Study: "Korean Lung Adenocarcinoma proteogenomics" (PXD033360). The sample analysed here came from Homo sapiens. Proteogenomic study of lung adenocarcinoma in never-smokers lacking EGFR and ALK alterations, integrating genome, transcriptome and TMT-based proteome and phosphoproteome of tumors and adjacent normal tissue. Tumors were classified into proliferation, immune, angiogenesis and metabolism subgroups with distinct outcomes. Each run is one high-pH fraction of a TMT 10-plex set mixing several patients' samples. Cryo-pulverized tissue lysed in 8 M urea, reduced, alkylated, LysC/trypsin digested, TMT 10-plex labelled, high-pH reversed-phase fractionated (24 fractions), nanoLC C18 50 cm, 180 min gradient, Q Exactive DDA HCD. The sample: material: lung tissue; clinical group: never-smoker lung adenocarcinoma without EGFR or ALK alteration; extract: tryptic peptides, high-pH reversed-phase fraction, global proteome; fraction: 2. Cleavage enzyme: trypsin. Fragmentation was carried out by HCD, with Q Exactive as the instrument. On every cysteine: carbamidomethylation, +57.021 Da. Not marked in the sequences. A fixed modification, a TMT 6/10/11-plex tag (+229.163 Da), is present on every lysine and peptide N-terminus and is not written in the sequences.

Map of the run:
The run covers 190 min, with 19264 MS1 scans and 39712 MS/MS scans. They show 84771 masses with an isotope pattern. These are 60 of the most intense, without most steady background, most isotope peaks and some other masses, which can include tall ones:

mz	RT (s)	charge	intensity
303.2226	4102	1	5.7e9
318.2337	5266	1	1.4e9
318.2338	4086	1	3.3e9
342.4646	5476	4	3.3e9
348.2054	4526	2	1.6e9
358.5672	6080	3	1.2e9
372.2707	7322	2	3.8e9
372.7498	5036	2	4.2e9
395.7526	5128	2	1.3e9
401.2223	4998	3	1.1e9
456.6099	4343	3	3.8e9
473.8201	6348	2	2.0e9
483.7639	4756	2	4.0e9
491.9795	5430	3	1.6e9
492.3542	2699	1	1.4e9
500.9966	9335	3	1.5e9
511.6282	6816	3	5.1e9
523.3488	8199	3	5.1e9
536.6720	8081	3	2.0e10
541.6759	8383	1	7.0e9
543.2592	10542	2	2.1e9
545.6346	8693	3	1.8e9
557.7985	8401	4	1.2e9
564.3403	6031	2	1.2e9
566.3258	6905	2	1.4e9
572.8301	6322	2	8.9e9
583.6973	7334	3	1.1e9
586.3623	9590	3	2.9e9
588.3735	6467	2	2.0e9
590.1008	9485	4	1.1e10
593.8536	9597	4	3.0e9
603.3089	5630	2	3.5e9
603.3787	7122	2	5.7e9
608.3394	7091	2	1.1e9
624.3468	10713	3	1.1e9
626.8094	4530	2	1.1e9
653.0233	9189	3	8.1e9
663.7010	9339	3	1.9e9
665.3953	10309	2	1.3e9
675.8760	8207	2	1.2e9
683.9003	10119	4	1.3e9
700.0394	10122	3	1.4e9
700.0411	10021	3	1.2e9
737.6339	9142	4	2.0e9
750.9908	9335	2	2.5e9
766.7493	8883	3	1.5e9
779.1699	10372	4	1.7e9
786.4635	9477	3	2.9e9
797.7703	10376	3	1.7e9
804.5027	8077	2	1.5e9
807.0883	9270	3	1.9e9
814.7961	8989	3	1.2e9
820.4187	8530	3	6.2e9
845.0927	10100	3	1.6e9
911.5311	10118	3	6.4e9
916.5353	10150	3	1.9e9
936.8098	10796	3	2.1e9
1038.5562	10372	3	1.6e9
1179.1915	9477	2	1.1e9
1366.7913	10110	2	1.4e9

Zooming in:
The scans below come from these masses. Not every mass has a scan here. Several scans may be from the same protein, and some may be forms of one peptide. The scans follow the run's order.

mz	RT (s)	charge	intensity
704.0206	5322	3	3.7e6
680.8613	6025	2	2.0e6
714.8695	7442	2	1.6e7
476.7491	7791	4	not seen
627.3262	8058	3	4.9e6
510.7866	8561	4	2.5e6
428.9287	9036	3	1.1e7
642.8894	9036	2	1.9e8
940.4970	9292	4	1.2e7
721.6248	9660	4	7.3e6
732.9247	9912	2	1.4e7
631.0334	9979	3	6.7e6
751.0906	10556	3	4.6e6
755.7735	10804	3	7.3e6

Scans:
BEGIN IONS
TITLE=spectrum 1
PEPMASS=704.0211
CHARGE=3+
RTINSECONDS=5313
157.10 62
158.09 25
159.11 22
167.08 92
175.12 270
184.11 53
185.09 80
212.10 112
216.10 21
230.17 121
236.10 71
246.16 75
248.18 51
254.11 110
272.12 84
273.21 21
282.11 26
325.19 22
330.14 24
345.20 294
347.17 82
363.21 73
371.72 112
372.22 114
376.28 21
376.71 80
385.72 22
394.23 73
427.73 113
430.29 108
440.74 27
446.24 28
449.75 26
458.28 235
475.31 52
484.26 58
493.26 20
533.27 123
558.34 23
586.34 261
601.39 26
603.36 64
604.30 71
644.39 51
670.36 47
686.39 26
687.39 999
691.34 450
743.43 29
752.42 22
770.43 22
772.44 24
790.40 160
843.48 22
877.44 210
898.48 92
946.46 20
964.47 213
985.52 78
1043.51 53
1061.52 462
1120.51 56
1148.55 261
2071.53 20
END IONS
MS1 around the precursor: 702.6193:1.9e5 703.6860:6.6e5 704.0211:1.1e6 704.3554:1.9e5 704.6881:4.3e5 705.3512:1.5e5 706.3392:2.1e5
Suggested sequence: DIQM[Oxidation]TQSPSSVSASVGDR - good
Fragment ions:
157.10	internal VG
158.09	y1-NH3
167.08	internal SP-H2O
175.12	y1
185.09	internal SP
216.10	internal QS
230.17	intact tag
254.11	internal SPS-H2O
272.12	internal SPS
330.14	y3-NH3
345.20	b1
347.17	y3
430.29	a2
446.24	y4
458.28	b2
533.27	y5
558.34	a3
586.34	b3
604.30	y6
691.34	y7
770.43	b5-CH4SO
790.40	y8
877.44	y9
898.48	b6-CH4SO
946.46	y10-H2O
964.47	y10
985.52	b7-CH4SO
1043.51	y11-H2O
1061.52	y11
1148.55	y12

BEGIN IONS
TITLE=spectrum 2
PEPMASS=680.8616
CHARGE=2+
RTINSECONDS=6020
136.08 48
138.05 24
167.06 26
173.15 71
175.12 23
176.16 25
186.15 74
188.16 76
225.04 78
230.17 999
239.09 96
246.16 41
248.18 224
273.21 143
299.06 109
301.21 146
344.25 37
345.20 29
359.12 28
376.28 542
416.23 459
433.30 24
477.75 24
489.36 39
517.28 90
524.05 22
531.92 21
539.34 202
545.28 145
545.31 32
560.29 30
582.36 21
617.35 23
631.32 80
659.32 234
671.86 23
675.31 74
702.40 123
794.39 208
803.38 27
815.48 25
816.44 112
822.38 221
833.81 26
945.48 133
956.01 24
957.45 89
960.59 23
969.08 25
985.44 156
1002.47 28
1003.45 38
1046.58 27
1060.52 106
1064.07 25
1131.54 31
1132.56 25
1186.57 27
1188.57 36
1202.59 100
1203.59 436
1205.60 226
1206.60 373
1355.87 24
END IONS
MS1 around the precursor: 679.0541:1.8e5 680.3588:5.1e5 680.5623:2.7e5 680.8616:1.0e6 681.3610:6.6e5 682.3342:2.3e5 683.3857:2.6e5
Suggested sequence: ADENYYK - firm
Fragment ions:
136.08	imm Y
230.17	intact tag
273.21	a1
301.21	b1
359.12	internal DEN
376.28	y1
416.23	b2
517.28	a3
539.34	y2
545.28	b3
631.32	a4
659.32	b4
671.86	precursor-H2O 2+
702.40	y3
794.39	a5
816.44	y4
822.38	b5
945.48	y5
957.45	a6
985.44	b6
1060.52	y6

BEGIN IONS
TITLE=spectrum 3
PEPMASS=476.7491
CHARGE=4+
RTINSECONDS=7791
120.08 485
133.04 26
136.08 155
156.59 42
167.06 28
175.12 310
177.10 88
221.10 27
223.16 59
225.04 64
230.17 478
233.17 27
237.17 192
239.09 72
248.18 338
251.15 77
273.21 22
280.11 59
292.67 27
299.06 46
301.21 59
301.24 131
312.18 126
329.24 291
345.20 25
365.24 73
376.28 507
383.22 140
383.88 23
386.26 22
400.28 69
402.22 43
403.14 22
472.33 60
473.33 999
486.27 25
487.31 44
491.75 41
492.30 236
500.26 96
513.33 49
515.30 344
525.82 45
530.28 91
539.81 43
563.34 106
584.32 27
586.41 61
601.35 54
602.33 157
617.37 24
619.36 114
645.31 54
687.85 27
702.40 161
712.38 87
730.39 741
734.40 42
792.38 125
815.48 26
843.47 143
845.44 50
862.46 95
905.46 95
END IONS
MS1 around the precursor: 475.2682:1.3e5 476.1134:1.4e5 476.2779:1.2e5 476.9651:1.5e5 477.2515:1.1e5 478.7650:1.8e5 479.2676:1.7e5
Suggested sequence: VYANGQHLFDFAHR - firm
Fragment ions:
120.08	imm F
136.08	imm Y
156.59	y2 2+
175.12	y1
230.17	intact tag
301.24	a1
312.18	y2
329.24	b1
383.22	y3
491.75	b7-NH3 2+
492.30	b2
500.26	b7 2+
530.28	y4
563.34	b3
645.31	y5
687.85	b10 2+
734.40	b5
792.38	y6
845.44	b6-NH3
862.46	b6
905.46	y7

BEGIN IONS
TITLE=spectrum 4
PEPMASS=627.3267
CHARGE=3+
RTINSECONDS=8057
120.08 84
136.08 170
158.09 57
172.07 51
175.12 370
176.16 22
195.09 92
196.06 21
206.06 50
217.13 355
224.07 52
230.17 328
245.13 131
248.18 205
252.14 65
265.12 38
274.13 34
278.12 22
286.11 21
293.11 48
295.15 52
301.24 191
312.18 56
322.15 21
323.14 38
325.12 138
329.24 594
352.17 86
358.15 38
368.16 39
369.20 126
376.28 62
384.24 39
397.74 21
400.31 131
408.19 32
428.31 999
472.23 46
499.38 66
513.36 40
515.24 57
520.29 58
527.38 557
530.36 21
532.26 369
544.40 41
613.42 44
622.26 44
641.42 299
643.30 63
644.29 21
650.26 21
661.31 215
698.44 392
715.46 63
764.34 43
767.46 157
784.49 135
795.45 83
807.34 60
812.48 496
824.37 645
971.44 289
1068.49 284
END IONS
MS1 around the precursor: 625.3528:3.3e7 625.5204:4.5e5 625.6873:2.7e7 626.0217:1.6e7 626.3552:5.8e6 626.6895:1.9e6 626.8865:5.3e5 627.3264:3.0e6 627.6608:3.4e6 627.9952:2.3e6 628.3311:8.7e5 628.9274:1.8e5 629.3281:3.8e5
Suggested sequence: VVVNGNPFYEYGHR - firm
Fragment ions:
120.08	imm F
136.08	imm Y
158.09	y1-NH3
172.07	internal NG
175.12	y1
195.09	internal GH
217.13	internal PF-CO
230.17	intact tag
245.13	internal PF
265.12	internal YE-CO
286.11	internal NGN
293.11	internal YE
295.15	y2-NH3
301.24	a1
312.18	y2
322.15	y5-H2O 2+
329.24	b1
352.17	y3-NH3
358.15	internal YGH
369.20	y3
400.31	a2
408.19	internal PFY
428.31	b2
499.38	a3
515.24	y4-NH3
527.38	b3
532.26	y4
613.42	a4
641.42	b4
643.30	y5-H2O
661.31	y5
698.44	b5
784.49	a6
795.45	b6-NH3
807.34	y6-NH3
812.48	b6
824.37	y6
971.44	y7
1068.49	y8

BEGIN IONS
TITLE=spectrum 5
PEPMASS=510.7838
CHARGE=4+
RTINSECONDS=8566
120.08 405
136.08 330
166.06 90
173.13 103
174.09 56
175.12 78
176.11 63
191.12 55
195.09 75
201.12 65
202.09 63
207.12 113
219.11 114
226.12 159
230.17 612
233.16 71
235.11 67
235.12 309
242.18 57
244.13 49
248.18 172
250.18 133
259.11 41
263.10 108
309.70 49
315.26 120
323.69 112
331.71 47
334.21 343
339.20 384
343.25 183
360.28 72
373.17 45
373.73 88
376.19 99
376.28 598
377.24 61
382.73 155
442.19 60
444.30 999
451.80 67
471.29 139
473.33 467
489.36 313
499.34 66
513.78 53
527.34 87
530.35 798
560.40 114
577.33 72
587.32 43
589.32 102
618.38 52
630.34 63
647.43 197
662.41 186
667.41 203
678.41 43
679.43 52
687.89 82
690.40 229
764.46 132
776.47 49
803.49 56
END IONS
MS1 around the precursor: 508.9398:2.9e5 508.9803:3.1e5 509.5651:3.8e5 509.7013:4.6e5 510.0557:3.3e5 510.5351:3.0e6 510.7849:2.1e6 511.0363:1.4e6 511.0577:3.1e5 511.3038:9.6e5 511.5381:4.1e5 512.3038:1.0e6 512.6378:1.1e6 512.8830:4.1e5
Suggested sequence: IM[Oxidation]TYLFDFPHGPK - good
Fragment ions:
120.08	imm F
136.08	imm Y
230.17	intact tag
315.26	a1
334.21	y4 2+
343.25	b1
376.19	internal LFD
376.28	y1
382.73	y5 2+
473.33	y2
513.78	y7 2+
527.34	b3-CH4SO
530.35	y3
587.32	y8 2+
667.41	y4
690.40	b4-CH4SO
764.46	y5
803.49	b5-CH4SO

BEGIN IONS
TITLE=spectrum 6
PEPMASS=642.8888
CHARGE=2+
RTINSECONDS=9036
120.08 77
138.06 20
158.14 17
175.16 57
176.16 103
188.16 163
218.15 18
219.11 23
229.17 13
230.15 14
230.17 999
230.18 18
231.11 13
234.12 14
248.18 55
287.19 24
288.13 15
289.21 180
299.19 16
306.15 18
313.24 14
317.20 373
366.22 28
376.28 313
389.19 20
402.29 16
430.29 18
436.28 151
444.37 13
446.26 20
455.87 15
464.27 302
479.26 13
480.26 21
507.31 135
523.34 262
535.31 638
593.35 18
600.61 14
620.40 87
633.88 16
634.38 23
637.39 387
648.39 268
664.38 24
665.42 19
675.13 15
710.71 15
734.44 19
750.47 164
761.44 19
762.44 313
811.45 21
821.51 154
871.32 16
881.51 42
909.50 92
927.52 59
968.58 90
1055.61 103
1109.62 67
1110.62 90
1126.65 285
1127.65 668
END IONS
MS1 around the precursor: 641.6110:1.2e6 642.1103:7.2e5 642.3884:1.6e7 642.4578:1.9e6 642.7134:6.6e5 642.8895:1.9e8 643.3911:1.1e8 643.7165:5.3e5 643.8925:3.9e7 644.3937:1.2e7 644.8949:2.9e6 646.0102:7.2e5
Suggested sequence: SFAINFK - firm
Fragment ions:
120.08	imm F
219.11	internal FA
230.17	intact tag
289.21	a1
317.20	b1
376.28	y1
436.28	a2
446.26	b2-H2O
464.27	b2
507.31	a3
523.34	y2
535.31	b3
633.88	precursor-H2O 2+
634.38	precursor-NH3 2+
637.39	y3
648.39	b4
734.44	a5
750.47	y4
762.44	b5
821.51	y5
881.51	a6
909.50	b6
968.58	y6

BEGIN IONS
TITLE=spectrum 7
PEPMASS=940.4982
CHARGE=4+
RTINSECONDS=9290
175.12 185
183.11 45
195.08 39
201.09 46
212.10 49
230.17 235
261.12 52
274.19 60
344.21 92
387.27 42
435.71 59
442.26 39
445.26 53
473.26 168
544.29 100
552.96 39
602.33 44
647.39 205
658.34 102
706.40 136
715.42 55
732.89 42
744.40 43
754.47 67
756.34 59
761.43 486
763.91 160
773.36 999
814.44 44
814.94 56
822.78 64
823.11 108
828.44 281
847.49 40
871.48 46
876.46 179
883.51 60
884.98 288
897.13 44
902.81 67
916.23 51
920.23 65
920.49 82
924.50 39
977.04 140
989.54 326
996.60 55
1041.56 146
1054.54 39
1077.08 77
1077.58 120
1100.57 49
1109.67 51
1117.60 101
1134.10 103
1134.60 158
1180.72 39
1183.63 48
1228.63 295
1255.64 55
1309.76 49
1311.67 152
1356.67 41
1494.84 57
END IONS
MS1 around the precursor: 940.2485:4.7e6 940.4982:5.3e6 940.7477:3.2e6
Suggested sequence: NEANDPALKDELLAEANVM[Oxidation]QQLDNPYIVR selected as M+1 - good
Fragment ions:
175.12	y1
201.09	internal EA
212.10	internal NP
230.17	intact tag
261.12	internal PY
274.19	y2
344.21	b1
387.27	y3
445.26	a2
473.26	b2
544.29	b3
602.33	internal KDE
647.39	y5
658.34	b4
706.40	b9 2+
715.42	internal LKDE
744.40	y6-NH3
754.47	internal PALKD
756.34	b5-NH3
761.43	y6
763.91	b10 2+
773.36	b5
828.44	b11 2+
876.46	y7
883.51	internal PALKDE
884.98	b12 2+
977.04	b14 2+
989.54	y8
1041.56	b15 2+
1054.54	b8
1077.08	b16 2+
1077.58	b16 2+ iso1
1100.57	y9-NH3
1117.60	y9
1134.10	b17 2+
1134.60	b17 2+ iso1
1183.63	b18 2+
1228.63	y10-NH3

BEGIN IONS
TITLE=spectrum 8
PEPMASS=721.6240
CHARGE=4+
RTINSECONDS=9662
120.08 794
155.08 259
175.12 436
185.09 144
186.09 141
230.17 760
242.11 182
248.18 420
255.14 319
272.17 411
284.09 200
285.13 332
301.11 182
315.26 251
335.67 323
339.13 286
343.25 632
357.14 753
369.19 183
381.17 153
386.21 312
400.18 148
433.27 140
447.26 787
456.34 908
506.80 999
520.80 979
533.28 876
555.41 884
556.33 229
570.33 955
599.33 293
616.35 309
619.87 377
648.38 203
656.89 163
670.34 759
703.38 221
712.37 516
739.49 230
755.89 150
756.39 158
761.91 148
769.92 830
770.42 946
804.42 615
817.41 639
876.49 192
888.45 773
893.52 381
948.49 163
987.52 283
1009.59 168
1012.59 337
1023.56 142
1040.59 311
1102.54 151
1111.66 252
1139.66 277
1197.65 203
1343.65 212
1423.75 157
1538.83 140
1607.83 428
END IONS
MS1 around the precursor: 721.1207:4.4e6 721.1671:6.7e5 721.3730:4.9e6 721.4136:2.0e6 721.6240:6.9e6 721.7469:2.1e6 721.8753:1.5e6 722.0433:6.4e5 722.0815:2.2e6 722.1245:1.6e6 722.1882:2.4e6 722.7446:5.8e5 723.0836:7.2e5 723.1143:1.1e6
Suggested sequence: RFFVNFVVGQDPGSDVAFHFNPR selected as M+2 - firm
Fragment ions:
120.08	imm F
155.08	internal PG
175.12	y1
186.09	internal GQ
230.17	intact tag
242.11	internal PGS
255.14	y2-NH3
272.17	y2
285.13	internal FH
301.11	internal GQD
335.67	y5 2+
357.14	internal DPGS
369.19	y3-NH3
386.21	y3
400.18	internal VGQD
447.26	b5 2+
520.80	b6 2+
533.28	y4
570.33	b7 2+
619.87	b8 2+
648.38	b9 2+
670.34	y5
769.92	b11 2+
770.42	b11 2+ iso1
817.41	y6
876.49	b5-NH3
888.45	y7
893.52	b5
987.52	y8
1012.59	a6
1023.56	b6-NH3
1040.59	b6
1102.54	y9
1111.66	a7
1139.66	b7
1343.65	y12
1538.83	b11

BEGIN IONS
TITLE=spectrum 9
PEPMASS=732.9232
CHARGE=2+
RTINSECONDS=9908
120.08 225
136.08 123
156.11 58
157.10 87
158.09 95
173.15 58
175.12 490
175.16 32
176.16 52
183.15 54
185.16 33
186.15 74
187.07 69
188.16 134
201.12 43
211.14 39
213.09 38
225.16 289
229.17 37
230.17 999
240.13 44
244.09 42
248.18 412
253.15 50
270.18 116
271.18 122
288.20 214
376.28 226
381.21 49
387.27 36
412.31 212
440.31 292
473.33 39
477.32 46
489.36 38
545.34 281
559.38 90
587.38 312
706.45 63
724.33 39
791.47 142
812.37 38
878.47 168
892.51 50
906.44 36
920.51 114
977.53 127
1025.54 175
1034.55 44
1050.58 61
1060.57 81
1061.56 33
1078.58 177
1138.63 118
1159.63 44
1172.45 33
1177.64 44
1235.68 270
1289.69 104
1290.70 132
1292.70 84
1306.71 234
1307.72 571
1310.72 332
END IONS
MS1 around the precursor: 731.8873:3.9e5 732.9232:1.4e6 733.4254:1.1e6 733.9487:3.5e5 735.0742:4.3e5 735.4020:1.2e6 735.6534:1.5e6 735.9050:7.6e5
Suggested sequence: PLFFGEGTVLR - firm
Fragment ions:
120.08	imm F
158.09	y1-NH3
175.12	y1
230.17	intact tag
244.09	internal GEG
271.18	y2-NH3
288.20	y2
387.27	y3
412.31	a2
440.31	b2
545.34	y5
559.38	a3
587.38	b3
791.47	b5
878.47	y8
892.51	a6
920.51	b6
977.53	b7
1025.54	y9
1050.58	a8
1060.57	b8-H2O
1078.58	b8
1138.63	y10
1159.63	b9-H2O
1177.64	b9

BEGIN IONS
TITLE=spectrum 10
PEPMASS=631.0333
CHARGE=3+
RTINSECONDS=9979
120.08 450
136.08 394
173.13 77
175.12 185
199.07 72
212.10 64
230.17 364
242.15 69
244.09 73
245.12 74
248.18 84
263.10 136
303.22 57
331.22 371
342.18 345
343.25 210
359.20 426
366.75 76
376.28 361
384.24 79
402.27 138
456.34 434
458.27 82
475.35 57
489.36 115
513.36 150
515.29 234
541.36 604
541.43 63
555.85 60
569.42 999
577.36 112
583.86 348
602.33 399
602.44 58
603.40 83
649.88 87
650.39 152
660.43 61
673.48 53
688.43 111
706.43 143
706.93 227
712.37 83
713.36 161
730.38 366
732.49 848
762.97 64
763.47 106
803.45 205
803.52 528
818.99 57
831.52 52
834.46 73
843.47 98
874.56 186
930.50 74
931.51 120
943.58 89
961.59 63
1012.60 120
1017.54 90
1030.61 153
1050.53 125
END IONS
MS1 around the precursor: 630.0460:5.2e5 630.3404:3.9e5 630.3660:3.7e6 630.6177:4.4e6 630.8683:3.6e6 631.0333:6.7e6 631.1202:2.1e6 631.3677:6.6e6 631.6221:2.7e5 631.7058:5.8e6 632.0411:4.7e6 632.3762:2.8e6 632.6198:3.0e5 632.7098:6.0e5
Suggested sequence: LLIYAASSLQSGVPSR - firm
Fragment ions:
136.08	imm Y
175.12	y1
230.17	intact tag
242.15	internal LQ
245.12	y2-NH3
342.18	y3-NH3
343.25	b1
359.20	y3
456.34	b2
458.27	y4
515.29	y5
541.43	a3
569.42	b3
602.33	y6
712.37	y7-H2O
713.36	y7-NH3
730.38	y7
732.49	b4
803.52	b5
843.47	y8
874.56	b6
930.50	y9
943.58	b7-H2O
961.59	b7
1017.54	y10
1030.61	b8-H2O

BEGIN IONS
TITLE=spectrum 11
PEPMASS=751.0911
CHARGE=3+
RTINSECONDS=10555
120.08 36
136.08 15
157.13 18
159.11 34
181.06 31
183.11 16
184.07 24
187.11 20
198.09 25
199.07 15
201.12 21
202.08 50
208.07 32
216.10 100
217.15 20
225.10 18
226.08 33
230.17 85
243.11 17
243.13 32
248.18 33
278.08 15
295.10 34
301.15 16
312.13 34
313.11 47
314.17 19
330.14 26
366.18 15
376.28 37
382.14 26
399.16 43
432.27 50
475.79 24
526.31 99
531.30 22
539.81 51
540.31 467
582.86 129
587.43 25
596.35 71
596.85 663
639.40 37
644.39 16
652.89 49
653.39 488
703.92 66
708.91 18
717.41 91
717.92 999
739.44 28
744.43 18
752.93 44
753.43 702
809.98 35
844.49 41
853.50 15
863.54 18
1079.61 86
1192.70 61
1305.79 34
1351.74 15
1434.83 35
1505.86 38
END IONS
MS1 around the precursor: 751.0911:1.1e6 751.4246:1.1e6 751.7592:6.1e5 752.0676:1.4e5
Suggested sequence: KFESEILEAISQNSVV - firm
Fragment ions:
120.08	imm F
159.11	internal SV-CO
183.11	internal IS-H2O
184.07	internal NS-H2O
187.11	internal SV
198.09	internal SQ-H2O
201.12	internal IS
202.08	internal NS
216.10	internal SQ
217.15	y2
230.17	intact tag
243.11	internal QN
243.13	internal EI
301.15	internal NSV
312.13	internal SQN-H2O
314.17	internal LEA
330.14	internal SQN
432.27	b3 2+
475.79	b4 2+
531.30	b5-H2O 2+
540.31	b5 2+
587.43	b1
596.85	b6 2+
644.39	b7-H2O 2+
653.39	b7 2+
708.91	b8-H2O 2+
717.92	b8 2+
744.43	b9-H2O 2+
753.43	b9 2+
809.98	b10 2+
844.49	b11-H2O 2+
853.50	b11 2+
863.54	b3
1079.61	b5
1192.70	b6
1305.79	b7
1434.83	b8
1505.86	b9

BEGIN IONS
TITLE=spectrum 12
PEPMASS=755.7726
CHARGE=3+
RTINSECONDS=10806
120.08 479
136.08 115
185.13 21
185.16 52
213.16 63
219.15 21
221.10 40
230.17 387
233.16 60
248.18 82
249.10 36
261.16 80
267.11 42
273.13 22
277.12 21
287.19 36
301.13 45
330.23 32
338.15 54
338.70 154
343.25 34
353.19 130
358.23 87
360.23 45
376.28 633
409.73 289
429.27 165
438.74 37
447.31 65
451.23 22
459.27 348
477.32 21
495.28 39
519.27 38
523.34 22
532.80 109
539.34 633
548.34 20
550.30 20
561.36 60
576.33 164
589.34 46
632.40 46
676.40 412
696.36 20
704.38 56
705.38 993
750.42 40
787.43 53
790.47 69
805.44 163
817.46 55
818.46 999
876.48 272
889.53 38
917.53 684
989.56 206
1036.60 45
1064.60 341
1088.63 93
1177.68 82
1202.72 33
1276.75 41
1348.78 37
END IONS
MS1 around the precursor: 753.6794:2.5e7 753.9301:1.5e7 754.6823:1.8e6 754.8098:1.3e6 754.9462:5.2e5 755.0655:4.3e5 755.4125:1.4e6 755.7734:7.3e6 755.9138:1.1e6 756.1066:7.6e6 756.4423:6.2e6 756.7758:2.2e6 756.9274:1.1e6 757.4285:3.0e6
Suggested sequence: GAAFELVFIVLAEHYK - firm
Fragment ions:
120.08	imm F
136.08	imm Y
185.13	internal LA
185.16	internal LV-CO
213.16	internal LV
230.17	intact tag
233.16	internal FI-CO
249.10	internal EH-H2O
261.16	internal FI
267.11	internal EH
273.13	internal HY-CO
277.12	internal FE
287.19	b1
301.13	internal HY
330.23	a2
338.15	internal AEH
338.70	y3 2+
358.23	b2
360.23	internal LVF
376.28	y1
429.27	b3
438.74	y5 2+
451.23	internal LAEH
495.28	y6 2+
539.34	y2
548.34	a4
576.33	b4
676.40	y3
705.38	b5
787.43	y4-H2O
790.47	a6
805.44	y4
818.46	b6
876.48	y5
889.53	a7
917.53	b7
989.56	y6
1036.60	a8
1064.60	b8
1088.63	y7
1177.68	b9
1276.75	b10
1348.78	y9

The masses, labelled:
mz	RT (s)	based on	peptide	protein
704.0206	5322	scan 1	DIQM[Oxidation]TQSPSSVSASVGDR	IGKV1D-12 (or a close relative)
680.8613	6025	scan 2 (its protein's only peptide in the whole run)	ADENYYK	SYK (rests on one peptide)
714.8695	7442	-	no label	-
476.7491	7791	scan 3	VYANGQHLFDFAHR	LGALS4
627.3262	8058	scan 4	VVVNGNPFYEYGHR	LGALS4
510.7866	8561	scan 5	IM[Oxidation]TYLFDFPHGPK	NT5C2
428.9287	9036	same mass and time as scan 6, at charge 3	SFAINFK	LGALS4
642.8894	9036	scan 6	SFAINFK	LGALS4
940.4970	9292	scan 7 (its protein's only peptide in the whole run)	NEANDPALKDELLAEANVM[Oxidation]QQLDNPYIVR selected as M+1	SYK (rests on one peptide)
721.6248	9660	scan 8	RFFVNFVVGQDPGSDVAFHFNPR selected as M+2	LGALS4
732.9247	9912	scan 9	PLFFGEGTVLR	NT5C2
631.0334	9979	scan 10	LLIYAASSLQSGVPSR	IGKV1D-12 (or a close relative)
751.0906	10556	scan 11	KFESEILEAISQNSVV	DHX9
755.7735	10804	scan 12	GAAFELVFIVLAEHYK	LGALS4

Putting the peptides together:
- Scans 1 and 10: 2 peptides of Immunoglobulin kappa variable 1D-12 (IGKV1D-12, P01611). These scans cover residues 23-40 and 68-83 of its 117 residues. Each could also come from a close relative.
- Scans 2 and 7: 2 peptides of Tyrosine-protein kinase SYK (SYK, P43405). These scans cover residues 406-434 and 521-527 of its 635 residues.
- Scans 3, 4, 6, 8 and 12: 5 peptides of Galectin-4 (LGALS4, P56470). These scans cover residues 45-67, 98-127, 220-226 and 287-300 of its 323 residues.
- Scans 5 and 9: 2 peptides of Cytosolic purine 5'-nucleotidase (NT5C2, P49902). These scans cover residues 259-271 and 293-303 of its 561 residues.